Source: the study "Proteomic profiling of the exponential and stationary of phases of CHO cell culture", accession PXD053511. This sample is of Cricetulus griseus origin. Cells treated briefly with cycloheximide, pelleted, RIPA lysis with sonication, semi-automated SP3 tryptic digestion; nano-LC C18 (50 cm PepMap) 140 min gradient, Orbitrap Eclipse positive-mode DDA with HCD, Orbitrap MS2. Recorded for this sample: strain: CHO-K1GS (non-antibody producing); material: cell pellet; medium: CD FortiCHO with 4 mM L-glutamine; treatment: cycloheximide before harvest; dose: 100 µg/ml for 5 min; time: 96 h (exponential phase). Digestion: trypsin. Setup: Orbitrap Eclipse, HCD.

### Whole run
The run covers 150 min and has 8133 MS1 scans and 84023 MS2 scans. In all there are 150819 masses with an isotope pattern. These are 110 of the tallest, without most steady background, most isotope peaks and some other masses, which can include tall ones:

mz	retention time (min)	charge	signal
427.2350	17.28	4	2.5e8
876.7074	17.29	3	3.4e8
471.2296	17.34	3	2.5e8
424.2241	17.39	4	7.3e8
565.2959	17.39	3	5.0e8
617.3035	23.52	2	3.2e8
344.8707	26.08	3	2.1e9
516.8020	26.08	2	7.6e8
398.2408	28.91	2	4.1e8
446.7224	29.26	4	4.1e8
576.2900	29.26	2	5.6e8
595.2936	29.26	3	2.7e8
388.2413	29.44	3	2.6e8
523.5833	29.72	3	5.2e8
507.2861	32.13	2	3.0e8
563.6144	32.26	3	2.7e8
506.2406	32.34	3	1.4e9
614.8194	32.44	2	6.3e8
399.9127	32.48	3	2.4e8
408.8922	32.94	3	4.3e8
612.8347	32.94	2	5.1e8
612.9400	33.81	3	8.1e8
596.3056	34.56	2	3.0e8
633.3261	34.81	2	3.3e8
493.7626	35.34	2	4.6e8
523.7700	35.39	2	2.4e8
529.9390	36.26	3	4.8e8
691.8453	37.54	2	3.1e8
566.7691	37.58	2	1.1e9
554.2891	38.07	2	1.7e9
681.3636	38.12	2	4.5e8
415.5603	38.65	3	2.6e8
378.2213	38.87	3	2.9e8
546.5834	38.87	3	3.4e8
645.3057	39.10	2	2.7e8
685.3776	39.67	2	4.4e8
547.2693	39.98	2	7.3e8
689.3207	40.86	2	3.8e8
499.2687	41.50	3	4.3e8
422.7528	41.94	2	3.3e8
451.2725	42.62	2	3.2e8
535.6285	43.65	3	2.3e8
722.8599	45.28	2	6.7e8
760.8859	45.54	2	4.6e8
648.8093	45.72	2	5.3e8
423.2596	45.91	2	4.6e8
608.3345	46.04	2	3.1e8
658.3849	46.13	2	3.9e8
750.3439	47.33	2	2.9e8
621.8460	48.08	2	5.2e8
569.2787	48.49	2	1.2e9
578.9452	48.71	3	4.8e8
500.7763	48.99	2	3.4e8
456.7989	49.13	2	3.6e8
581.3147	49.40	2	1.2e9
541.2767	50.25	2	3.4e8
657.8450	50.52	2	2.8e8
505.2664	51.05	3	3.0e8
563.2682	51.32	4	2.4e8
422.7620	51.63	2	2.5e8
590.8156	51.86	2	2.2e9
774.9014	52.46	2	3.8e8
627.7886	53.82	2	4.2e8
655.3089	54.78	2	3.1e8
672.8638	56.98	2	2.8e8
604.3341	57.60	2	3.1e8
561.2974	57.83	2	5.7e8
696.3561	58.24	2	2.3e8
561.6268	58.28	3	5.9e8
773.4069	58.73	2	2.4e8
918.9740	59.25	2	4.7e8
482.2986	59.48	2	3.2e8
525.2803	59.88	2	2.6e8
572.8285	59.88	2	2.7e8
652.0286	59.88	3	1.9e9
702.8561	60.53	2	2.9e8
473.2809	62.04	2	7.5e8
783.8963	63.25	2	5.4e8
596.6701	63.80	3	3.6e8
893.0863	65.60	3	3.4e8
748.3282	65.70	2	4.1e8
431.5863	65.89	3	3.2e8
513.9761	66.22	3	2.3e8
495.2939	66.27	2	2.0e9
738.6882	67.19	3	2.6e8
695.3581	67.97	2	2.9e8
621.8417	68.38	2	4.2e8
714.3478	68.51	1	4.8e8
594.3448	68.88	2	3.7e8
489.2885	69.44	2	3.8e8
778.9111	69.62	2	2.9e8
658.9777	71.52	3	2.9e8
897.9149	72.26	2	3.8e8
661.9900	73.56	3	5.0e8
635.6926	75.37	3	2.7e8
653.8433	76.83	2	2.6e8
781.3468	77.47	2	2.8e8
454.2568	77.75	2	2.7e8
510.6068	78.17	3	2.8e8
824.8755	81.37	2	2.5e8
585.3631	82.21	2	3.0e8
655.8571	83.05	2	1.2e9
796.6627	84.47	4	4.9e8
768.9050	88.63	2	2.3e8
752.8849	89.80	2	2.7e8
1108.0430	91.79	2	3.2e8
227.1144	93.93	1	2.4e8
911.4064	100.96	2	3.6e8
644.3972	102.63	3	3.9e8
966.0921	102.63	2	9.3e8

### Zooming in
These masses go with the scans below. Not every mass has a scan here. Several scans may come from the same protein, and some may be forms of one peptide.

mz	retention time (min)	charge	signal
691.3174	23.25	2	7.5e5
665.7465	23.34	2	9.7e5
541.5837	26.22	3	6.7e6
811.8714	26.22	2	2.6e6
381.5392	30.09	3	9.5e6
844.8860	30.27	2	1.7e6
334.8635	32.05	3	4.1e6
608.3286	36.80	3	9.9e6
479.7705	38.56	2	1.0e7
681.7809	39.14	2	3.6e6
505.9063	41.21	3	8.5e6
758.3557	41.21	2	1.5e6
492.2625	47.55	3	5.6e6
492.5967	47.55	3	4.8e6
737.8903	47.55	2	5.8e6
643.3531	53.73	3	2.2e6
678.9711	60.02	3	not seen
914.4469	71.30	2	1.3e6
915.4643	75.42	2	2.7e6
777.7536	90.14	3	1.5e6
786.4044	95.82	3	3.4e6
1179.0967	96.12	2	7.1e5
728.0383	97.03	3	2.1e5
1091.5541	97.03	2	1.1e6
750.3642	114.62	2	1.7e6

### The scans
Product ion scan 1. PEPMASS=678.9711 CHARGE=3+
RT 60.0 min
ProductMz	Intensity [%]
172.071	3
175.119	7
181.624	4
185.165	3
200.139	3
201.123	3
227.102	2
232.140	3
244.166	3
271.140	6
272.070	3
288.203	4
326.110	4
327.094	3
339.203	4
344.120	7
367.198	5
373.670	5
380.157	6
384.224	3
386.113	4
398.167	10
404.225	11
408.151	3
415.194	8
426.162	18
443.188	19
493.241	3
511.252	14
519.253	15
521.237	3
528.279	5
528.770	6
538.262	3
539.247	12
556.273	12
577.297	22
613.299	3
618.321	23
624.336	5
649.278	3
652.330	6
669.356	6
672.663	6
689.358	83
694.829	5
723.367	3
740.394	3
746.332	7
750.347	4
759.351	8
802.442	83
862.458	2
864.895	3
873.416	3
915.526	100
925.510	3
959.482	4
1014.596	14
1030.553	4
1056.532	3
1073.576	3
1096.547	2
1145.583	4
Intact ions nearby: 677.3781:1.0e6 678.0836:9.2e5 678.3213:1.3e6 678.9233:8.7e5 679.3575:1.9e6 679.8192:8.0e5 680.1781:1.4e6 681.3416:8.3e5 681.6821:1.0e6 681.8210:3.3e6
Proposed sequence: EC(cam)NIEYEDYKEC(cam)LLR selected as M+1
P(correct): 0.85
From: NADH dehydrogenase [ubiquinone] iron-sulfur protein 5 (Ndufs5, A0A3L7I7X9)
Annotated peaks: y1 = 175.119; b2-H2O = 272.070; y2 = 288.203; b3-H2O = 386.113; y9 2+ = 613.299; y10 2+ = 694.829; y11-H2O 2+ = 750.347; y11 2+ = 759.351; y8 = 1096.547

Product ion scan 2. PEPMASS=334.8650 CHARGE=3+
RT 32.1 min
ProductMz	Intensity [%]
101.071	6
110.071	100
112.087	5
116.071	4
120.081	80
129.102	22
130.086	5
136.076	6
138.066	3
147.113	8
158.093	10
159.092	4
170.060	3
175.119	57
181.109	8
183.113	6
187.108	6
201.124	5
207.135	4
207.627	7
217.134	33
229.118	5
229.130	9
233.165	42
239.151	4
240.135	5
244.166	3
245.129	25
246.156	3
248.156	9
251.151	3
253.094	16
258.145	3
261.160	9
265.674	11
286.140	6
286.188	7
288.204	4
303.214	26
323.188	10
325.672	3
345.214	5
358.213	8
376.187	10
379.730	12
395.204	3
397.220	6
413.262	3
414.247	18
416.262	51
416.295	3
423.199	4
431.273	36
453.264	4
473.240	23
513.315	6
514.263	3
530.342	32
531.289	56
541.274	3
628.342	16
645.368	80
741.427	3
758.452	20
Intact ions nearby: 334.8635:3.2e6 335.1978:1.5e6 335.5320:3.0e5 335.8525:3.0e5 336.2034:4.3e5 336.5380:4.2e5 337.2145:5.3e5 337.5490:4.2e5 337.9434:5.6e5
Proposed sequence: PFLDVQKR
P(correct): 0.99
From: NADH dehydrogenase [ubiquinone] iron-sulfur protein 5 (Ndufs5, A0A3L7I7X9)
Annotated peaks: imm(Q) = 101.071; imm(R-NH3) = 112.087; imm(F) = 120.081; y1-NH3 = 158.093; y1 = 175.119; internal-LD-CO = 201.124; y3-NH3 2+ = 207.627; a2 = 217.134; internal-LD = 229.118; internal-FL-CO = 233.165; b2 = 245.129; internal-FL = 261.160; y4 2+ = 265.674; y2-NH3 = 286.188; y2 = 303.214; y5 2+ = 323.188; b3 = 358.213; internal-FLD = 376.187; y6 2+ = 379.730; y3-H2O = 413.262; y3-NH3 = 414.247; y3 = 431.273; y7 2+ = 453.264; b4 = 473.240; y4-NH3 = 513.315; y4 = 530.342; y5-NH3 = 628.342; y5 = 645.368; y6-NH3 = 741.427; y6 = 758.452

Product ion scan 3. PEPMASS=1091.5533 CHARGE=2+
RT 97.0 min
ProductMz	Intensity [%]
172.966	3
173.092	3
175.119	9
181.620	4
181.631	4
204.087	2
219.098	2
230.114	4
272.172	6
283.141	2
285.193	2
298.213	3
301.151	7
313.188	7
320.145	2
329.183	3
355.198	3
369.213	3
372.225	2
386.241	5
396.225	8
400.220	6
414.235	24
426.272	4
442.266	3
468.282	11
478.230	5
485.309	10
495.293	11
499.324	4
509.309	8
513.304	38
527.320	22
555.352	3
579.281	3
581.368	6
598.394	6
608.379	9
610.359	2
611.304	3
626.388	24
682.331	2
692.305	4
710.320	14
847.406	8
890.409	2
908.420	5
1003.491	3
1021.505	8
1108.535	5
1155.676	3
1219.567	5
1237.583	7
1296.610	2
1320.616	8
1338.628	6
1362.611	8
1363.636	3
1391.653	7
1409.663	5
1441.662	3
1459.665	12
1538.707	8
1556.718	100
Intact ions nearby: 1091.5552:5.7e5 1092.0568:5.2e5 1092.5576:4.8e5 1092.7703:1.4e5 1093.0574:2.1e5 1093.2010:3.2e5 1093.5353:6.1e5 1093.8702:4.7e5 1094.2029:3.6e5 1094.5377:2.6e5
Proposed sequence: VTGAALIPPPGETMPTLSETAE
P(correct): 0.90
From: NADH dehydrogenase [ubiquinone] 1 alpha subcomplex assembly factor 3 (Ndufaf3, G3IB74)
Annotated peaks: internal-TA = 173.092; y2 = 219.098; internal-TGA = 230.114; internal-ALI = 298.213; internal-TGAA = 301.151; internal-GAAL = 313.188; y3 = 320.145; b4 = 329.183; a5 = 372.225; b5 = 400.220; internal-PPPGE = 478.230; a6 = 485.309; b6-H2O = 495.293; b6 = 513.304; internal-PPPGET = 579.281; a7 = 598.394; b7-H2O = 608.379; b7 = 626.388; y8 = 847.406; y13 = 1362.611; y14-H2O = 1441.662; y14 = 1459.665; y15-H2O = 1538.707; y15 = 1556.718

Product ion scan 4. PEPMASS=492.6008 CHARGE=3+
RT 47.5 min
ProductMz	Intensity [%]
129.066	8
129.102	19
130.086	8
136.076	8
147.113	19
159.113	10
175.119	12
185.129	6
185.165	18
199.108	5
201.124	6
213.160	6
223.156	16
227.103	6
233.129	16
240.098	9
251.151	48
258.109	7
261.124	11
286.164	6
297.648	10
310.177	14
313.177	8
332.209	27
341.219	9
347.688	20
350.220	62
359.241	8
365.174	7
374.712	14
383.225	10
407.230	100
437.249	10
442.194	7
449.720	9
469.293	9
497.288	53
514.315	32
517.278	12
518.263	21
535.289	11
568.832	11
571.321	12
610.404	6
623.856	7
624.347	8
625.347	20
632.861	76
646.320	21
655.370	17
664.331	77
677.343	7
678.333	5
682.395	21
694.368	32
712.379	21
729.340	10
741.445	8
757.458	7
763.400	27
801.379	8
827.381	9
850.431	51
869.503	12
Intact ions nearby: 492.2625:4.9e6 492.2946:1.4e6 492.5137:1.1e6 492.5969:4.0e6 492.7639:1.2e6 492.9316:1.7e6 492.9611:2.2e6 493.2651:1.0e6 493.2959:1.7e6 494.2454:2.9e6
Proposed sequence: HLVFQSVEQPYK selected as M+1
P(correct): 0.90
From: NADH dehydrogenase [ubiquinone] iron-sulfur protein 5 (Ndufs5, A0A3L7I7X9)
Annotated peaks: y1-H2O = 129.102; y1-NH3 = 130.086; imm(Y) = 136.076; y1 = 147.113; internal-LV-CO = 185.165; internal-LV = 213.160; a2 = 223.156; internal-PY-CO = 233.129; internal-EQ-H2O = 240.098; b2 = 251.151; internal-EQ = 258.109; internal-PY = 261.124; y2 = 310.177; b5 2+ = 313.177; b3-H2O = 332.209; b6-H2O 2+ = 347.688; b3 = 350.220; y3 = 407.230; a4 = 469.293; b4 = 497.288; y4-H2O = 517.278; y4-NH3 = 518.263; y4 = 535.289; b5 = 625.347; y5-H2O = 646.320; y5 = 664.331; b6-H2O = 694.368; b6 = 712.379; y6 = 763.400; y7 = 850.431

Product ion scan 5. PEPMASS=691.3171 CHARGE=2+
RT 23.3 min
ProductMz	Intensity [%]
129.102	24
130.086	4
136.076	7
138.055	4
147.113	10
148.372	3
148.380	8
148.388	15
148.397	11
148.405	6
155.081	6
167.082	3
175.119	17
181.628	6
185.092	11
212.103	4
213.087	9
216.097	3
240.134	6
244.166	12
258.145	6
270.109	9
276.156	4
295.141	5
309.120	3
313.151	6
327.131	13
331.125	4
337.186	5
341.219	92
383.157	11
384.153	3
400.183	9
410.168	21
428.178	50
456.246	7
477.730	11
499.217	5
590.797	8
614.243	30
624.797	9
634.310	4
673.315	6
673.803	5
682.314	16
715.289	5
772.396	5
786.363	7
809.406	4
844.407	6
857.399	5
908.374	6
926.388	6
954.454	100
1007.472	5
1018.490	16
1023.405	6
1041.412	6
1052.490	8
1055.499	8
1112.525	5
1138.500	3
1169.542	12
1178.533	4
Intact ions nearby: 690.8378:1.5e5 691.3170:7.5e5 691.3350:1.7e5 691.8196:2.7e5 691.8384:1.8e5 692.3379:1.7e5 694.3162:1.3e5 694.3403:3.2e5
Proposed sequence: DPGGTPAGGTDDPPK
P(correct): 0.98
From: B-cell CLL/lymphoma 7 protein family member C isoform X5 (Bcl7c, A0A9J7JHB5)
Annotated peaks: y1-H2O = 129.102; y1-NH3 = 130.086; y1 = 147.113; internal-PG = 155.081; a2 = 185.092; internal-PGG = 212.103; b2 = 213.087; internal-GGT = 216.097; y2 = 244.166; b3 = 270.109; b4-H2O = 309.120; internal-PGGT = 313.151; b4 = 327.131; internal-GGTD = 331.125; y3 = 341.219; a5 = 400.183; b5-H2O = 410.168; b5 = 428.178; y4 = 456.246; y10 2+ = 477.730; internal-PAGGTD = 499.217; y14-H2O 2+ = 624.797; parent-H2O 2+ = 682.314; y8 = 786.363; y9 = 857.399; b11-H2O = 908.374; b11 = 926.388; y10 = 954.454; b12-H2O = 1023.405; b12 = 1041.412; y11 = 1055.499; y12 = 1112.525; y13 = 1169.542

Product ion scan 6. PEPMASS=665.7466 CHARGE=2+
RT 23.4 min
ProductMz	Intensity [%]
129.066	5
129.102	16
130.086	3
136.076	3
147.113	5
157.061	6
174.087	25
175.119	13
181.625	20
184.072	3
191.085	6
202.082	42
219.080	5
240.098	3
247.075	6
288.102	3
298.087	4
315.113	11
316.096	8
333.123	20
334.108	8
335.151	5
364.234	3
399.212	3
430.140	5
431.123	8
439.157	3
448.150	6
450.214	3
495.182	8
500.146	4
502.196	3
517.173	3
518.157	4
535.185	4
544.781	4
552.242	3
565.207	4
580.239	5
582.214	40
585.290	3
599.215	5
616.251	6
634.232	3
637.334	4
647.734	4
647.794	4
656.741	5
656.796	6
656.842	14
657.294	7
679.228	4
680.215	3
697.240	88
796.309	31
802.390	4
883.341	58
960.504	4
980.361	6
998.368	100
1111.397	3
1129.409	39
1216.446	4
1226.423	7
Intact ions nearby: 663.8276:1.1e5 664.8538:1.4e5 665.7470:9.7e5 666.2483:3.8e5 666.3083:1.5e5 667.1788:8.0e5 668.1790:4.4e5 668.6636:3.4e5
Proposed sequence: NSMDSVDSC(cam)C(cam)R
P(correct): 0.99
From: A-kinase anchor protein 1, mitochondrial (Akap1, A0A8C2LIQ2)
Annotated peaks: a2 = 174.087; y1 = 175.119; b2-H2O = 184.072; internal-SM-CO = 191.085; b2 = 202.082; internal-SM = 219.080; internal-MD = 247.075; b3-H2O = 315.113; b3-NH3 = 316.096; b3 = 333.123; internal-SMD = 334.108; y2 = 335.151; b4-H2O = 430.140; b4-NH3 = 431.123; b4 = 448.150; y3 = 495.182; b5-H2O = 517.173; b5-NH3 = 518.157; b5 = 535.185; y9 2+ = 565.207; y4 = 582.214; parent-H2O 2+ = 656.741; y5-H2O = 679.228; y5-NH3 = 680.215; y5 = 697.240; y6 = 796.309; y7 = 883.341; y8-H2O = 980.361; y8 = 998.368; y9-H2O = 1111.397; y9 = 1129.409; y10 = 1216.446

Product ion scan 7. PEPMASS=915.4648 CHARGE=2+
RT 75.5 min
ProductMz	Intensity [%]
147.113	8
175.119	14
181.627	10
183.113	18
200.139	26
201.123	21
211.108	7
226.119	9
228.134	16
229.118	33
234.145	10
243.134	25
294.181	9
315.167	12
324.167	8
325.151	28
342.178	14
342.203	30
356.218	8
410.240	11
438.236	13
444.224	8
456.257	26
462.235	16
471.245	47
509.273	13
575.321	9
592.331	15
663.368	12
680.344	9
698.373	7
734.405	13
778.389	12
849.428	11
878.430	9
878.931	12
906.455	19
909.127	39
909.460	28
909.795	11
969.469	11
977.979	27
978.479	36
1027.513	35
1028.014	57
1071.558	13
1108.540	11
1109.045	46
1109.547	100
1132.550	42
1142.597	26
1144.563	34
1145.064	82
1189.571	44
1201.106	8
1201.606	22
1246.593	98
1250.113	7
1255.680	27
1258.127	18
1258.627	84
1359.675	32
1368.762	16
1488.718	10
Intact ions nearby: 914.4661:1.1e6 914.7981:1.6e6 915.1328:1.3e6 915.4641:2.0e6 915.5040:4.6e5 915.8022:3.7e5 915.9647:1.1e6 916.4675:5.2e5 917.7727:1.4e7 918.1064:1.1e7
Proposed sequence: DILELGGPEGDAASGTISK
P(correct): 0.99
From: DNA methyltransferase 1-associated protein 1 (H671_2g6239, A0A061II82)
Annotated peaks: y1 = 147.113; a2 = 201.123; b2-H2O = 211.108; internal-LGG = 228.134; b2 = 229.118; y2 = 234.145; b3 = 342.203; internal-ILE = 356.218; b4 = 471.245; y6 = 592.331; y7 = 663.368; y15 2+ = 680.344; b7 = 698.373; y8 = 734.405; y9 = 849.428; y10 = 906.455; y12 = 1132.550; y13 = 1189.571; y14 = 1246.593; y15 = 1359.675; y16 = 1488.718

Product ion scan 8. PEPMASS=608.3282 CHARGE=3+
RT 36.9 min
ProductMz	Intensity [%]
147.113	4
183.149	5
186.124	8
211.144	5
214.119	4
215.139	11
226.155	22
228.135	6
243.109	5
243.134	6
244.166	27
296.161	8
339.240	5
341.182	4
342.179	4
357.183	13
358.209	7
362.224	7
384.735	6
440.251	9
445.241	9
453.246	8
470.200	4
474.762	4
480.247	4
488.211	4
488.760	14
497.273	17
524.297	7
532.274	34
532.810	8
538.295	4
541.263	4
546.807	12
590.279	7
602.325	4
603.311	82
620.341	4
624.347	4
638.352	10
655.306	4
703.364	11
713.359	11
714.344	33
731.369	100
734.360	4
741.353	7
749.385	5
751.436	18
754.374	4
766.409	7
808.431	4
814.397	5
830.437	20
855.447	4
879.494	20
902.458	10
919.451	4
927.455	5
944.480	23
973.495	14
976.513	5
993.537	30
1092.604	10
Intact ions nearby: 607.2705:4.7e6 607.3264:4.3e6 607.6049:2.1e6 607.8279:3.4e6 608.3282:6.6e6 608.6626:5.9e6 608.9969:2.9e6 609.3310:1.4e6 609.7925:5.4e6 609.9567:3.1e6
Proposed sequence: LPKPDSLQNVQASSNPK
P(correct): 0.99
From: A-kinase anchor protein 1, mitochondrial (Akap1, A0A8C2LIQ2)
Annotated peaks: y1 = 147.113; a2 = 183.149; b2 = 211.144; y4-H2O 2+ = 214.119; y2-H2O = 226.155; internal-VQ = 228.135; internal-QN = 243.109; y2 = 244.166; b3 = 339.240; y3-NH3 = 341.182; internal-QNV = 342.179; y7-H2O 2+ = 357.183; y3 = 358.209; b8 2+ = 440.251; y4 = 445.241; b9-NH3 2+ = 488.760; b9 2+ = 497.273; y5 = 532.274; b10-NH3 2+ = 538.295; internal-PDSLQ = 541.263; b10 2+ = 546.807; parent-H2O 3+ = 602.325; y6 = 603.311; b6-H2O = 620.341; b6 = 638.352; internal-PDSLQN = 655.306; y7-H2O = 713.359; y7-NH3 = 714.344; y7 = 731.369; y14-NH3 2+ = 734.360; b7 = 751.436; y8 = 830.437; y16 2+ = 855.447; b8 = 879.494; y9-NH3 = 927.455; y9 = 944.480; b9-NH3 = 976.513; b9 = 993.537; b10 = 1092.604
Probably mixed in: ELAAQLNEEAK (2+), giving b2 = 243.134; y5 = 590.279; y6 = 703.364; y8 = 902.458; y9 = 973.495

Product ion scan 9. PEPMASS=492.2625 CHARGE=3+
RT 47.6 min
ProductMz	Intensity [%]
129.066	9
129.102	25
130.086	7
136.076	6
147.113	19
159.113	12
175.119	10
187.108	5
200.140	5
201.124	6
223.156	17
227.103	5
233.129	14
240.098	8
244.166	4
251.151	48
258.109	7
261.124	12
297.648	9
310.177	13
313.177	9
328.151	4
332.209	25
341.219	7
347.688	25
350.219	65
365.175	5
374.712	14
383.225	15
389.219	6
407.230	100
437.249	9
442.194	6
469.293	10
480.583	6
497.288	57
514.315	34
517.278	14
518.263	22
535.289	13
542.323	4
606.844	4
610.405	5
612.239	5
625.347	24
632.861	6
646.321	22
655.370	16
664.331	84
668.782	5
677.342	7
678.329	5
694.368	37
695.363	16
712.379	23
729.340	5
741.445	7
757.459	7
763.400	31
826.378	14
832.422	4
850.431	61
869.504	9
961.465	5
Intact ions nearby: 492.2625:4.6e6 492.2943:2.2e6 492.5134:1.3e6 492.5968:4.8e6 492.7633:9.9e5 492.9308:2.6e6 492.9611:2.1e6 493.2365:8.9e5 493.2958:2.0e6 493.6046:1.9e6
Proposed sequence: HLVFQSVEQPYK
P(correct): 0.99
From: NADH dehydrogenase [ubiquinone] iron-sulfur protein 5 (Ndufs5, A0A3L7I7X9)
Annotated peaks: y1-H2O = 129.102; y1-NH3 = 130.086; imm(Y) = 136.076; y1 = 147.113; internal-SV-CO = 159.113; internal-SV = 187.108; a2 = 223.156; internal-PY-CO = 233.129; internal-EQ-H2O = 240.098; b2 = 251.151; internal-EQ = 258.109; internal-PY = 261.124; y2 = 310.177; b5 2+ = 313.177; b3-H2O = 332.209; b6-H2O 2+ = 347.688; b3 = 350.219; y3-H2O = 389.219; y3 = 407.230; a4 = 469.293; b4 = 497.288; y4-H2O = 517.278; y4-NH3 = 518.263; y4 = 535.289; b5 = 625.347; y5-H2O = 646.321; y5 = 664.331; b6-H2O = 694.368; b6 = 712.379; y6 = 763.400; y7-H2O = 832.422; y7 = 850.431; y8-NH3 = 961.465

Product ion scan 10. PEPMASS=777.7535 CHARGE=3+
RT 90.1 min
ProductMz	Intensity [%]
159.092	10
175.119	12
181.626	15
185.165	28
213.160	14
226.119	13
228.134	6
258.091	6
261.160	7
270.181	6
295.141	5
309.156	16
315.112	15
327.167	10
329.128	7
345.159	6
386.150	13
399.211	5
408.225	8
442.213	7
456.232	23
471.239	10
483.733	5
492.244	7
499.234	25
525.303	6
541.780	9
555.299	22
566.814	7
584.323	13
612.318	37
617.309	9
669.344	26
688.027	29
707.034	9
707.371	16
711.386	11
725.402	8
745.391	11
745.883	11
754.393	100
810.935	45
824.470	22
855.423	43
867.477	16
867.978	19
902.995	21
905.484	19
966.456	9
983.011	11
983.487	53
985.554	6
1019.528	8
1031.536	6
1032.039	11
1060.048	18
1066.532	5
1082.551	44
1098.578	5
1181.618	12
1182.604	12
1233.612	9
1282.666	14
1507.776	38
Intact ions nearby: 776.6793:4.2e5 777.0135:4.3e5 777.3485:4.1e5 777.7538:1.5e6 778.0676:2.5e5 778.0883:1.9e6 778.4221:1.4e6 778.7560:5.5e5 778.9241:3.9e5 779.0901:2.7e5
Proposed sequence: VLGPC(cam)ALLPQTVVQWNVGSHR
P(correct): 0.99
From: NADH dehydrogenase [ubiquinone] 1 alpha subcomplex assembly factor 3 (Ndufaf3, G3IB74)
Annotated peaks: imm(W) = 159.092; y1 = 175.119; a2 = 185.165; b2 = 213.160; internal-PQ = 226.119; internal-VQ = 228.134; internal-PC(cam) = 258.091; b3 = 270.181; internal-PQT-H2O = 309.156; internal-GPC(cam) = 315.112; internal-PQT = 327.167; internal-PC(cam)A = 329.128; internal-C(cam)AL = 345.159; internal-GPC(cam)A = 386.150; y3 = 399.211; internal-PC(cam)AL = 442.213; y4 = 456.232; y8-NH3 2+ = 483.733; y8 2+ = 492.244; internal-PQTVV = 525.303; y9 2+ = 541.780; y5 = 555.299; y6 = 669.344; y18 3+ = 688.027; y19 3+ = 707.034; y19 3+ isotope = 707.371; b7 = 711.386; y13-H2O 2+ = 745.391; y13-NH3 2+ = 745.883; y13 2+ = 754.393; y14 2+ = 810.935; b8 = 824.470; y7 = 855.423; y15 2+ = 867.477; y15 2+ isotope = 867.978; y16 2+ = 902.995; y8-NH3 = 966.456; y17 2+ = 983.011; y8 = 983.487; y18 2+ = 1031.536; y18 2+ isotope = 1032.039; y19 2+ = 1060.048; y9 = 1082.551; y10 = 1181.618; y11 = 1282.666; y13 = 1507.776

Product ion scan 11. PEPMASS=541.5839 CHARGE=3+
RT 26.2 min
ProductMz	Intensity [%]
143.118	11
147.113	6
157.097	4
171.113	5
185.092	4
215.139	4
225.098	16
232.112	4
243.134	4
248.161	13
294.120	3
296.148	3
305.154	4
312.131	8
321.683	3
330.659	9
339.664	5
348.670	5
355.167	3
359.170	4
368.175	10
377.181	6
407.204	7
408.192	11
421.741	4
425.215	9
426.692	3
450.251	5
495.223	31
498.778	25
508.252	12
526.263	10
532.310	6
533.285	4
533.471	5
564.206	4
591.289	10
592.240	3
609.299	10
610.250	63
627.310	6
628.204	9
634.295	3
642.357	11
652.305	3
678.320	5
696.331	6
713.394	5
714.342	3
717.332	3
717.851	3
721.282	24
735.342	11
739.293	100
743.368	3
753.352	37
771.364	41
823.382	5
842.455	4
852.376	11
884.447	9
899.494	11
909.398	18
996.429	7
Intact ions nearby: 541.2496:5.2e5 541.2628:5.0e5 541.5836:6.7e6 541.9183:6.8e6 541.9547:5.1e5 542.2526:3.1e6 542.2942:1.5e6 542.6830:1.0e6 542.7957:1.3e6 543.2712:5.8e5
Proposed sequence: SHSLTTSGLEDSC(cam)TK
P(correct): 0.99
From: A-kinase anchor protein 1, mitochondrial (Akap1, A0A8C2LIQ2)
Annotated peaks: internal-GL-CO = 143.118; y1 = 147.113; internal-GL = 171.113; internal-LT = 215.139; b2 = 225.098; internal-LE = 243.134; y2 = 248.161; b3-H2O = 294.120; b6-H2O 2+ = 305.154; b3 = 312.131; b7-H2O 2+ = 348.670; b8-H2O 2+ = 377.181; b4-H2O = 407.204; y3 = 408.192; b4 = 425.215; y7 2+ = 426.692; y4 = 495.223; b5-H2O = 508.252; b5 = 526.263; y5-H2O = 592.240; b6-H2O = 609.299; y5 = 610.250; b6 = 627.310; b7-H2O = 696.331; b7 = 714.342; y6-H2O = 721.282; y6 = 739.293; a8 = 743.368; b8-H2O = 753.352; b8 = 771.364; y7 = 852.376; b9 = 884.447; y8 = 909.398; y9 = 996.429

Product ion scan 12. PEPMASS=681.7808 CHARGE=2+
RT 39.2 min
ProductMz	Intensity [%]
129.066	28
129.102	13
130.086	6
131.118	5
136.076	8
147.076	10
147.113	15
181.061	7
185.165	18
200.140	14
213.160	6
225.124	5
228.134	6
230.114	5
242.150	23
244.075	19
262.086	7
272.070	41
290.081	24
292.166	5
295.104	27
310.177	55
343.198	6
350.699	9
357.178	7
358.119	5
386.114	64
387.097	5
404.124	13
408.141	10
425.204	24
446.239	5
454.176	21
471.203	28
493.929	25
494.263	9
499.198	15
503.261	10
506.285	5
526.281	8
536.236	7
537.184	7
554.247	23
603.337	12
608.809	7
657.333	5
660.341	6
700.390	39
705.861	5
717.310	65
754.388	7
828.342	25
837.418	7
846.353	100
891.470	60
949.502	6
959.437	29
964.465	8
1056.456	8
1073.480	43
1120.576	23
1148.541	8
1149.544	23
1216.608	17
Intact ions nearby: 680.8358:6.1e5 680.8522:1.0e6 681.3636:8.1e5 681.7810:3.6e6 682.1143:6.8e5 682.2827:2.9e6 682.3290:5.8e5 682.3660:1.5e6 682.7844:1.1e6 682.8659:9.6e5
Proposed sequence: EC(cam)NIEYEDYK
P(correct): 0.99
From: NADH dehydrogenase [ubiquinone] iron-sulfur protein 5 (Ndufs5, A0A3L7I7X9)
Annotated peaks: y1-H2O = 129.102; y1-NH3 = 130.086; imm(Y) = 136.076; y1 = 147.113; internal-NI-CO = 200.140; internal-NI = 228.134; a2 = 262.086; b2-H2O = 272.070; b2 = 290.081; y2-H2O = 292.166; y2 = 310.177; internal-NIE = 357.178; b3-H2O = 386.114; b3-NH3 = 387.097; b3 = 404.124; internal-YED = 408.141; y3 = 425.204; b4-H2O = 499.198; y4-H2O = 536.236; internal-EYED = 537.184; y4 = 554.247; y5 = 717.310; y6-H2O = 828.342; y6 = 846.353; y7 = 959.437; y8-NH3 = 1056.456; y8 = 1073.480

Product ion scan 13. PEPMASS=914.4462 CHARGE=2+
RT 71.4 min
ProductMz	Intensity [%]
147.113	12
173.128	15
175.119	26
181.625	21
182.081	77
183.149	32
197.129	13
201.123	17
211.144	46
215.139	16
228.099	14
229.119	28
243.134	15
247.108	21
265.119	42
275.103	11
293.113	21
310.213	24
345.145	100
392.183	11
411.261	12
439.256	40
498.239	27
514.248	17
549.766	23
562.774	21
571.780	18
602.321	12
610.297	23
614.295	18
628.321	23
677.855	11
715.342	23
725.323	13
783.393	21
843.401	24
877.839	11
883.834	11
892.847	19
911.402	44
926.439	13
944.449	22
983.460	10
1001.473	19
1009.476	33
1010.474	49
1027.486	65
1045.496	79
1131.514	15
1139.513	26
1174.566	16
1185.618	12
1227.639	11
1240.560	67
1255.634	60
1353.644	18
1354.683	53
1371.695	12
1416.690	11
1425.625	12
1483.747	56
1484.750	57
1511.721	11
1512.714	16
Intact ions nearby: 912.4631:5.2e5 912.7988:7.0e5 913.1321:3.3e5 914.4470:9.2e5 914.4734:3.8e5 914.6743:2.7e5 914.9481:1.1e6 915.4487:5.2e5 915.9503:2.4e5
Proposed sequence: QDTEAAAIMSSSFQTLK
P(correct): 0.30
From: Uncharacterized protein (H671_6g15457, G3IFN5), if the peptide is right
Annotated peaks: y1 = 147.113; y13 2+ = 677.855; y14 = 1483.747; y14 isotope = 1484.750

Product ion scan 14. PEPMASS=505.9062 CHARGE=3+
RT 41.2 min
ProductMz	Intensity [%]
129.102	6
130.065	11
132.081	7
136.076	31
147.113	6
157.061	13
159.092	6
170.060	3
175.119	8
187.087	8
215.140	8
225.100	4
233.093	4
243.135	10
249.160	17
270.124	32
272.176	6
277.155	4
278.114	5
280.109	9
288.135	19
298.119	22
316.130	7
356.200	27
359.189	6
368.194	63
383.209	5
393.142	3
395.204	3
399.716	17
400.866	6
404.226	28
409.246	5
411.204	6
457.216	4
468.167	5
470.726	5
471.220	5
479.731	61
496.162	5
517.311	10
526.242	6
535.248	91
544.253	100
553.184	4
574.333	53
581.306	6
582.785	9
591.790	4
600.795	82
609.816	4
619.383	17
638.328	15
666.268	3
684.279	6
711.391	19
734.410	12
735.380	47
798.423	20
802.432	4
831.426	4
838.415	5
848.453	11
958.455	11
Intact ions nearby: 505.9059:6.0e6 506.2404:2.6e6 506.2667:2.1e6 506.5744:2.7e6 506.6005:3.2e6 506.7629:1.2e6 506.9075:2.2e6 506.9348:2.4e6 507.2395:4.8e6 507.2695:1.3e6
Proposed sequence: EWIEC(cam)SHGIGATR
P(correct): 0.99
From: NADH dehydrogenase [ubiquinone] iron-sulfur protein 5 (Ndufs5, A0A3L7I7X9)
Annotated peaks: imm(W) = 159.092; y1 = 175.119; internal-IE-CO = 215.140; internal-SH = 225.100; internal-IE = 243.135; a2 = 288.135; b2-H2O = 298.119; b2 = 316.130; y7 2+ = 356.200; internal-SHGI = 395.204; y8 2+ = 399.716; y11 3+ = 400.866; y4 = 404.226; b3-H2O = 411.204; y9-H2O 2+ = 470.726; y9-NH3 2+ = 471.220; y9 2+ = 479.731; y5 = 517.311; y10-H2O 2+ = 535.248; y10 2+ = 544.253; y6 = 574.333; y11-H2O 2+ = 591.790; y11 2+ = 600.795; y7 = 711.391; y8 = 798.423; y9 = 958.455
Probably mixed in: YNDPIYVK (2+), giving y1 = 147.113; b2 = 278.114; b3 = 393.142; y3 = 409.246; y5 = 619.383; y6 = 734.410; y7 = 848.453

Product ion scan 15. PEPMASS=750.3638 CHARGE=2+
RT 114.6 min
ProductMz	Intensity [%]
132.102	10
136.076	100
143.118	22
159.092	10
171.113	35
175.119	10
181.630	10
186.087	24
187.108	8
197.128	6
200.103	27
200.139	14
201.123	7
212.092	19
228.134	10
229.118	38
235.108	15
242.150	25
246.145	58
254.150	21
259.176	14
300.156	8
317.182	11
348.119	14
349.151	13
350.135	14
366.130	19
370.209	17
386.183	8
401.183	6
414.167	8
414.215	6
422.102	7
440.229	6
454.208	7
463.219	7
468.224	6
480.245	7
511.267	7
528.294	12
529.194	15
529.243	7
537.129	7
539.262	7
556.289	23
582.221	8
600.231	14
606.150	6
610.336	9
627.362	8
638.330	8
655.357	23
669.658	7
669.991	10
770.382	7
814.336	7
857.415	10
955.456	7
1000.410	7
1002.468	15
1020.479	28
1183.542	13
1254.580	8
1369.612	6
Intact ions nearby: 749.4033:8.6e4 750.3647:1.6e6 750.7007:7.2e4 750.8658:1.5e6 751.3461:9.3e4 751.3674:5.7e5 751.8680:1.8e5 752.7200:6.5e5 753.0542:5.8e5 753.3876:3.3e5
Proposed sequence: GLAQWVDSYYANL
P(correct): 0.99
From: A-kinase anchor protein 1, mitochondrial (Akap1, A0A8C2LIQ2)
Annotated peaks: y1 = 132.102; imm(Y) = 136.076; a2 = 143.118; imm(W) = 159.092; b2 = 171.113; internal-AN = 186.087; internal-AQ = 200.103; y2-H2O = 228.134; y2-NH3 = 229.118; internal-YA = 235.108; b3 = 242.150; y2 = 246.145; y3-NH3 = 300.156; y3 = 317.182; internal-DSY-H2O = 348.119; internal-YAN = 349.151; internal-DSY = 366.130; b4 = 370.209; internal-AQW = 386.183; internal-WVD = 401.183; internal-SYY = 414.167; internal-QWV = 414.215; y4-NH3 = 463.219; y4 = 480.245; a5 = 528.294; internal-DSYY = 529.194; internal-QWVD = 529.243; b5-NH3 = 539.262; b5 = 556.289; a6 = 627.362; b6-NH3 = 638.330; b6 = 655.357; b7 = 770.382; b8 = 857.415; b9-H2O = 1002.468; b9 = 1020.479; b10 = 1183.542; b11 = 1254.580

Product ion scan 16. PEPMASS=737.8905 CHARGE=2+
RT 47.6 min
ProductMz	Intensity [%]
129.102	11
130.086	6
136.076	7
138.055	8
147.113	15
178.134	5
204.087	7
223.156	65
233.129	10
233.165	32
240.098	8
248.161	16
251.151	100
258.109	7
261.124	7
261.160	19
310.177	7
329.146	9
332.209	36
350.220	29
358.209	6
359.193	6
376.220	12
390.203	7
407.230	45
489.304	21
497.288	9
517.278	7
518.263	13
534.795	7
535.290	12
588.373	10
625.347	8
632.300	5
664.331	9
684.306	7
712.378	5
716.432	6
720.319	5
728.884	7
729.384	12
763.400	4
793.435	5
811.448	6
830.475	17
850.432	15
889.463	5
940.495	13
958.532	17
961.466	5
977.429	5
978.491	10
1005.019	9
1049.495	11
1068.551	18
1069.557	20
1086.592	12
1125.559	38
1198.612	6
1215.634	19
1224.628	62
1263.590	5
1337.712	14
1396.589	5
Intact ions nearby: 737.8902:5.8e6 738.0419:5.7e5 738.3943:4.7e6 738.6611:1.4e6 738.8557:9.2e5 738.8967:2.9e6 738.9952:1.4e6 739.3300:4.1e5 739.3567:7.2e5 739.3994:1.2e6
Same neutral mass as scan 9, at another charge and at about the same time. Shared peaks include that scan's b6, y1, y2, y3, y4, y5, y6 and y7.
Proposed sequence: HLVFQSVEQPYK
P(correct): 0.99
From: NADH dehydrogenase [ubiquinone] iron-sulfur protein 5 (Ndufs5, A0A3L7I7X9)
Annotated peaks: y1-H2O = 129.102; y1-NH3 = 130.086; imm(Y) = 136.076; y1 = 147.113; a2 = 223.156; internal-PY-CO = 233.129; internal-EQ-H2O = 240.098; b2 = 251.151; internal-EQ = 258.109; internal-PY = 261.124; y2 = 310.177; b3-H2O = 332.209; b3 = 350.220; y3-NH3 = 390.203; y3 = 407.230; b4 = 497.288; y4-H2O = 517.278; y4-NH3 = 518.263; y4 = 535.290; b5 = 625.347; y5 = 664.331; b6 = 712.378; parent-H2O 2+ = 728.884; parent-H2O 2+ isotope = 729.384; y6 = 763.400; b7-H2O = 793.435; b7 = 811.448; y7 = 850.432; b8 = 940.495; y8-NH3 = 961.466; y8 = 978.491; b9 = 1068.551; b9 isotope = 1069.557; y9 = 1125.559; y10 = 1224.628; y11 = 1337.712

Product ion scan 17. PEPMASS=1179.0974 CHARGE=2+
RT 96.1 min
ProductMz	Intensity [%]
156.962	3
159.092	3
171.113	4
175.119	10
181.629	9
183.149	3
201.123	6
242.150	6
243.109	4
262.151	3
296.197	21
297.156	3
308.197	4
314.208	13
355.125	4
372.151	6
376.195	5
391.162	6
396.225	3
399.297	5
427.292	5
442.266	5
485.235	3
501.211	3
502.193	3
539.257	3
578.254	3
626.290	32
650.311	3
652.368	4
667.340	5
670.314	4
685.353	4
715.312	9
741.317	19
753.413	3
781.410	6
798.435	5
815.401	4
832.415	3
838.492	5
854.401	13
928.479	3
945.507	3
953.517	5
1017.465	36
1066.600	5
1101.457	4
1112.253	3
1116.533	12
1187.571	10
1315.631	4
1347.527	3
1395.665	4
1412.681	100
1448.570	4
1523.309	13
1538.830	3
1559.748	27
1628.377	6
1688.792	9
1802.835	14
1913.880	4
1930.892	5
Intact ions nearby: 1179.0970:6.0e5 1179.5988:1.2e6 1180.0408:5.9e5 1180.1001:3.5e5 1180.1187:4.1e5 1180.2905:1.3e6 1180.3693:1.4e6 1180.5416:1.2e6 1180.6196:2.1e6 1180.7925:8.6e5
Proposed sequence: ISLLQNEFPQAVYIDSYNSR
P(correct): 0.99
From: NADH dehydrogenase [ubiquinone] 1 alpha subcomplex assembly factor 3 (Ndufaf3, G3IB74)
Annotated peaks: internal-AV = 171.113; y1 = 175.119; b2 = 201.123; internal-LQ = 242.150; internal-QN = 243.109; y2 = 262.151; b3-H2O = 296.197; internal-PQA = 297.156; b3 = 314.208; internal-QNE = 372.151; y3 = 376.195; internal-NEF = 391.162; internal-PQAV = 396.225; a4 = 399.297; b4 = 427.292; internal-SLLQ = 442.266; internal-LQNE = 485.235; y4 = 539.257; y5 = 626.290; b6-NH3 = 652.368; y6 = 741.317; b7-NH3 = 781.410; b7 = 798.435; y7 = 854.401; b8-NH3 = 928.479; b8 = 945.507; y8 = 1017.465; y9 = 1116.533; y10 = 1187.571; y11 = 1315.631; y12-NH3 = 1395.665; y12 = 1412.681; y13 = 1559.748; y14 = 1688.792; y15 = 1802.835; y16-NH3 = 1913.880; y16 = 1930.892

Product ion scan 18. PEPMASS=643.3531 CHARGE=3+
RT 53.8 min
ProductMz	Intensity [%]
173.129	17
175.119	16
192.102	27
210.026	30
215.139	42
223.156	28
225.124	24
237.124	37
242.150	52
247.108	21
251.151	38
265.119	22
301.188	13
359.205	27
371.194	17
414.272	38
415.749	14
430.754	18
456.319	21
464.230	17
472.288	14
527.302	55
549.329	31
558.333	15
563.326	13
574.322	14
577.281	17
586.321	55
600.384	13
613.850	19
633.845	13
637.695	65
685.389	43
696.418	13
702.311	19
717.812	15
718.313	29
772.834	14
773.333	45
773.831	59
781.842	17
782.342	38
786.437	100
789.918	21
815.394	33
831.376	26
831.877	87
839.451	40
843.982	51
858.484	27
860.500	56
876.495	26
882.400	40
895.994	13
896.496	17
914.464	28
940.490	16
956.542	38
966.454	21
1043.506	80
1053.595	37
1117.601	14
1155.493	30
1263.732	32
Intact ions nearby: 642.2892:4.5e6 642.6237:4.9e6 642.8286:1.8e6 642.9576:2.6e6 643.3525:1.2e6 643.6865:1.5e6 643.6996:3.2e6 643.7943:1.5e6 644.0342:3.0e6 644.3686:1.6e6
Relative to scan 16, the neutral mass is about 453.27 Da heavier. Shared peaks include that scan's b2 and b8. Shifted by that mass: that scan's y1 to 600.384 (y5 here), y3 to 860.500 (y7 here), y5 to 1117.601 (y9 here).
Proposed sequence: HLVFQSVEQPYKIPSR
P(correct): 0.99
From: NADH dehydrogenase [ubiquinone] iron-sulfur protein 5 (Ndufs5, A0A3L7I7X9)
Annotated peaks: y1 = 175.119; a2 = 223.156; b2 = 251.151; y3 = 359.205; y7 2+ = 430.754; y4 = 472.288; y5 = 600.384; y13 2+ = 789.918; y14 2+ = 839.451; y7 = 860.500; y15 2+ = 895.994; y15 2+ isotope = 896.496; b8 = 940.490; y9 = 1117.601
Probably mixed in: EIGTHKPLPGITVGDIGPK (3+), giving y3 = 301.188; y4 = 414.272; y6 = 586.321; y7 = 685.389; y8 = 786.437; b8 = 876.495; y10 = 956.542; y11 = 1053.595; y13 = 1263.732

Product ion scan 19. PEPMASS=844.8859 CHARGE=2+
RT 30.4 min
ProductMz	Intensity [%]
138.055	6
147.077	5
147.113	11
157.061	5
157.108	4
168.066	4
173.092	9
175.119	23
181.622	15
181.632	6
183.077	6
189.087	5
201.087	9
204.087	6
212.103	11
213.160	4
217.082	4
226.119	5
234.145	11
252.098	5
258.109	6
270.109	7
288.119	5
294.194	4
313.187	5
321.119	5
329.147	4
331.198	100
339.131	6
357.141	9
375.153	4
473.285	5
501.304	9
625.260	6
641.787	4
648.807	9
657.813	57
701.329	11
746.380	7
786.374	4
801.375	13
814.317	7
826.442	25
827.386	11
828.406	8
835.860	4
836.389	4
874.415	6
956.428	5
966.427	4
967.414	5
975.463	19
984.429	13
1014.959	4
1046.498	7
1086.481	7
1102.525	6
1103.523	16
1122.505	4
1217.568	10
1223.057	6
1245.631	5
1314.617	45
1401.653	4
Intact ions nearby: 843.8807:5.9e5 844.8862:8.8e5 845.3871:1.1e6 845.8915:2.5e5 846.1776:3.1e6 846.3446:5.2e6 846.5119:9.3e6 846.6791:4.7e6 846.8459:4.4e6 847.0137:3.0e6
Proposed sequence: EASSPNGATEEDGIPSK
P(correct): 0.99
From: Choline-phosphate cytidylyltransferase A (PCYT1A, P49584)
Annotated peaks: y1 = 147.113; a2 = 173.092; b2-H2O = 183.077; b2 = 201.087; internal-PN = 212.103; y2 = 234.145; b3-H2O = 270.109; b3 = 288.119; y3-H2O = 313.187; y3 = 331.198; b4-H2O = 357.141; b4 = 375.153; y5 = 501.304; b7-H2O = 625.260; y13-H2O 2+ = 648.807; y13 2+ = 657.813; y14 2+ = 701.329; y8 = 874.415; y9 = 975.463; y10 = 1046.498; y11 = 1103.523; y12 = 1217.568; y13 = 1314.617; y14 = 1401.653

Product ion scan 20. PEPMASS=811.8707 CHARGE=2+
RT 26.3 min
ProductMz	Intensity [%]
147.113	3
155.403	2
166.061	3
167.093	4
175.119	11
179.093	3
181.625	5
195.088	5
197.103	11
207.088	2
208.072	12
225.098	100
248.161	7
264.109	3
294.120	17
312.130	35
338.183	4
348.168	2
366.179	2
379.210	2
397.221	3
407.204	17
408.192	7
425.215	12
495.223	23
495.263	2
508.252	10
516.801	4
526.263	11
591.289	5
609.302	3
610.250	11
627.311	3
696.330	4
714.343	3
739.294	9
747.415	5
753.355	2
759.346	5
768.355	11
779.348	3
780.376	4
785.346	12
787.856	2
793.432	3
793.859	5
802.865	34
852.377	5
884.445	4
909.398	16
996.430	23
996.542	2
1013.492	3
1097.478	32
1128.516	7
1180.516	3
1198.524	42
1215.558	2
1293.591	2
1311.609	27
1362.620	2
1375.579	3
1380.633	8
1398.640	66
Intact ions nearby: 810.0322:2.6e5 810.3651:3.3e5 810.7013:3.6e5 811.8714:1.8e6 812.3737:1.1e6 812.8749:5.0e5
Same neutral mass as scan 11, at another charge and at about the same time. The peaks in common include that scan's y2, y3, y4, y5, y6, y7, y8 and y9.
Proposed sequence: SHSLTTSGLEDSC(cam)TK
P(correct): 0.99
From: A-kinase anchor protein 1, mitochondrial (Akap1, A0A8C2LIQ2)
Annotated peaks: y1 = 147.113; a2 = 197.103; b2-H2O = 207.088; b2 = 225.098; y2 = 248.161; b3-H2O = 294.120; b3 = 312.130; internal-HSL = 338.183; a4 = 397.221; b4-H2O = 407.204; y3 = 408.192; b4 = 425.215; y4 = 495.223; b5-H2O = 508.252; b5 = 526.263; b6-H2O = 609.302; y5 = 610.250; b6 = 627.311; b7-H2O = 696.330; b7 = 714.343; y6 = 739.294; b8-H2O = 753.355; y14-H2O 2+ = 759.346; y14 2+ = 768.355; parent-H2O 2+ = 802.865; y7 = 852.377; b9 = 884.445; y8 = 909.398; y9 = 996.430; b10 = 1013.492; y10 = 1097.478; b11 = 1128.516; y11-H2O = 1180.516; y11 = 1198.524; b12 = 1215.558; y12-H2O = 1293.591; y12 = 1311.609; b13 = 1375.579; y13-H2O = 1380.633; y13 = 1398.640

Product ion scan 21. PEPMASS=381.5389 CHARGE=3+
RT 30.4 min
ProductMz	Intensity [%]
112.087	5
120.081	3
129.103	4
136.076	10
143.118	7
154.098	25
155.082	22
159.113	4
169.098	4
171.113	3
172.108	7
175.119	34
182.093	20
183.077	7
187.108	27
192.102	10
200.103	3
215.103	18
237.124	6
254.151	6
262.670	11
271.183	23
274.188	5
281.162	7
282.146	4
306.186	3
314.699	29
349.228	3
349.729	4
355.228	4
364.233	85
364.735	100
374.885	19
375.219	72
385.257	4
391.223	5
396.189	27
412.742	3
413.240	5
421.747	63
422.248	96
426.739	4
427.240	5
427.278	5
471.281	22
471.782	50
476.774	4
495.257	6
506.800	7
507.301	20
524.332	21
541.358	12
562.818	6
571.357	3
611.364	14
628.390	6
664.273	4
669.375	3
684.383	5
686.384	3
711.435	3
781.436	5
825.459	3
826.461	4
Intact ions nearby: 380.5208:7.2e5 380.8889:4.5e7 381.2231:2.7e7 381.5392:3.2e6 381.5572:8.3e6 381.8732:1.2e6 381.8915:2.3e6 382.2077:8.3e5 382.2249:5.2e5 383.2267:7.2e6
Proposed sequence: YTPPPHFVGK
P(correct): 0.60
From: NADH dehydrogenase [ubiquinone] iron-sulfur protein 5 (Ndufs5, A0A3L7I7X9), if the peptide is right
Annotated peaks: imm(F) = 120.081; y1-H2O = 129.103; imm(Y) = 136.076; y2-NH3 = 187.108; a2 = 237.124; y7 2+ = 391.223; y6 = 684.383; y7 = 781.436

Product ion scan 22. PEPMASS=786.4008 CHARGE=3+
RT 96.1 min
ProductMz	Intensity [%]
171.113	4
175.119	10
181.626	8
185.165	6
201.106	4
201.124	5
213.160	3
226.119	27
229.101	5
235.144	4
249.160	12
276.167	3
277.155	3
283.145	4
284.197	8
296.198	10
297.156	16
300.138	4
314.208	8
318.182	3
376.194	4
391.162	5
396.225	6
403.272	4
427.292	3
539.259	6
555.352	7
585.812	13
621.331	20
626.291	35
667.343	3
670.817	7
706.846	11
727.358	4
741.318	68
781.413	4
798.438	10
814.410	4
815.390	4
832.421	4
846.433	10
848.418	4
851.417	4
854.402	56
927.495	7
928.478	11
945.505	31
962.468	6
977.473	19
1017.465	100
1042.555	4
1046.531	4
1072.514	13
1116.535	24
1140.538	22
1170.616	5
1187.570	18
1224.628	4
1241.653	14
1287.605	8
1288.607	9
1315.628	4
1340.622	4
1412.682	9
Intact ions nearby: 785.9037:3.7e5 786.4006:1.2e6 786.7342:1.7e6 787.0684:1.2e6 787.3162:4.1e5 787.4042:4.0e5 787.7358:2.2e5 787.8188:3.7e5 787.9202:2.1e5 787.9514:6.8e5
The same neutral mass as scan 17, at another charge and at about the same time. Shared peaks include scan 17's y5, y6, y7, y8, y9, y10, y11 and y12.
Proposed sequence: ISLLQNEFPQAVYIDSYNSR
P(correct): 0.99
From: NADH dehydrogenase [ubiquinone] 1 alpha subcomplex assembly factor 3 (Ndufaf3, G3IB74)
Annotated peaks: y1 = 175.119; b2 = 201.124; internal-PQ = 226.119; internal-YI-CO = 249.160; internal-YI = 277.155; b3-H2O = 296.198; internal-PQA = 297.156; b3 = 314.208; y3 = 376.194; internal-NEF = 391.162; internal-PQAV = 396.225; b4 = 427.292; y4 = 539.259; b5 = 555.352; y5 = 626.291; y12 2+ = 706.846; y6 = 741.318; b7-NH3 = 781.413; b7 = 798.438; y7 = 854.402; b8-H2O = 927.495; b8-NH3 = 928.478; b8 = 945.505; y8 = 1017.465; b9 = 1042.555; y9 = 1116.535; b10 = 1170.616; y10 = 1187.570; b11-NH3 = 1224.628; b11 = 1241.653; y11 = 1315.628; y12 = 1412.682
Probably mixed in: IGLFYMDNDLITR (2+), giving b2 = 171.113; y2 = 276.167; b3 = 284.197; y7 = 846.433; y8 = 977.473; y9 = 1140.538; y10 = 1287.605

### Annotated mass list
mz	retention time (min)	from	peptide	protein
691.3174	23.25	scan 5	DPGGTPAGGTDDPPK	Bcl7c
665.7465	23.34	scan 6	NSMDSVDSC(cam)C(cam)R	Akap1
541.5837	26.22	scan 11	SHSLTTSGLEDSC(cam)TK	Akap1
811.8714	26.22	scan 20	SHSLTTSGLEDSC(cam)TK	Akap1
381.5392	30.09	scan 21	YTPPPHFVGK (uncertain)	Ndufs5, if the peptide is right
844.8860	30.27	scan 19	EASSPNGATEEDGIPSK	PCYT1A
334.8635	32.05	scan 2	PFLDVQKR	Ndufs5
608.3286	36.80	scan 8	LPKPDSLQNVQASSNPK	Akap1
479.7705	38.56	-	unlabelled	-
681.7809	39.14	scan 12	EC(cam)NIEYEDYK	Ndufs5
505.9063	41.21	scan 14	EWIEC(cam)SHGIGATR	Ndufs5
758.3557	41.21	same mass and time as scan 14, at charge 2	EWIEC(cam)SHGIGATR	Ndufs5
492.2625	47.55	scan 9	HLVFQSVEQPYK	Ndufs5
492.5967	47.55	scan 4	HLVFQSVEQPYK selected as M+1	Ndufs5
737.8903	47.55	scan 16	HLVFQSVEQPYK	Ndufs5
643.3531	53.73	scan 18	HLVFQSVEQPYKIPSR	Ndufs5
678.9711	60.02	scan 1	EC(cam)NIEYEDYKEC(cam)LLR selected as M+1	Ndufs5
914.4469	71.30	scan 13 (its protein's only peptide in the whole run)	QDTEAAAIMSSSFQTLK (only a guess)	Uncharacterized protein (G3IFN5), if the peptide is right (rests on one peptide)
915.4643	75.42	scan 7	DILELGGPEGDAASGTISK	DNA methyltransferase 1-associated protein 1 (A0A061II82)
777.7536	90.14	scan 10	VLGPC(cam)ALLPQTVVQWNVGSHR	Ndufaf3
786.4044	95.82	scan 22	ISLLQNEFPQAVYIDSYNSR	Ndufaf3
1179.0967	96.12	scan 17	ISLLQNEFPQAVYIDSYNSR	Ndufaf3
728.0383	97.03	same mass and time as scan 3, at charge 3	VTGAALIPPPGETMPTLSETAE	Ndufaf3
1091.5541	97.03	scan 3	VTGAALIPPPGETMPTLSETAE	Ndufaf3
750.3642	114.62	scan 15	GLAQWVDSYYANL	Akap1

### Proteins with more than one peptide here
- Scans 1, 2, 4, 9, 12, 14, 16 and 18: 6 peptides of NADH dehydrogenase [ubiquinone] iron-sulfur protein 5 (Ndufs5, A0A3L7I7X9). These scans cover residues 2-9, 17-32, 39-51 and 55-69 of its 106 residues. Scan 21 may belong here too.
- Scans 3, 10, 17 and 22: 3 peptides of NADH dehydrogenase [ubiquinone] 1 alpha subcomplex assembly factor 3 (Ndufaf3, G3IB74). These scans cover residues 92-111, 120-140 and 207-228 of its 228 residues.
- Scans 6, 8, 11, 15 and 20: 4 peptides of A-kinase anchor protein 1, mitochondrial (Akap1, A0A8C2LIQ2). These scans cover residues 483-497, 551-578 and 866-878 of its 878 residues.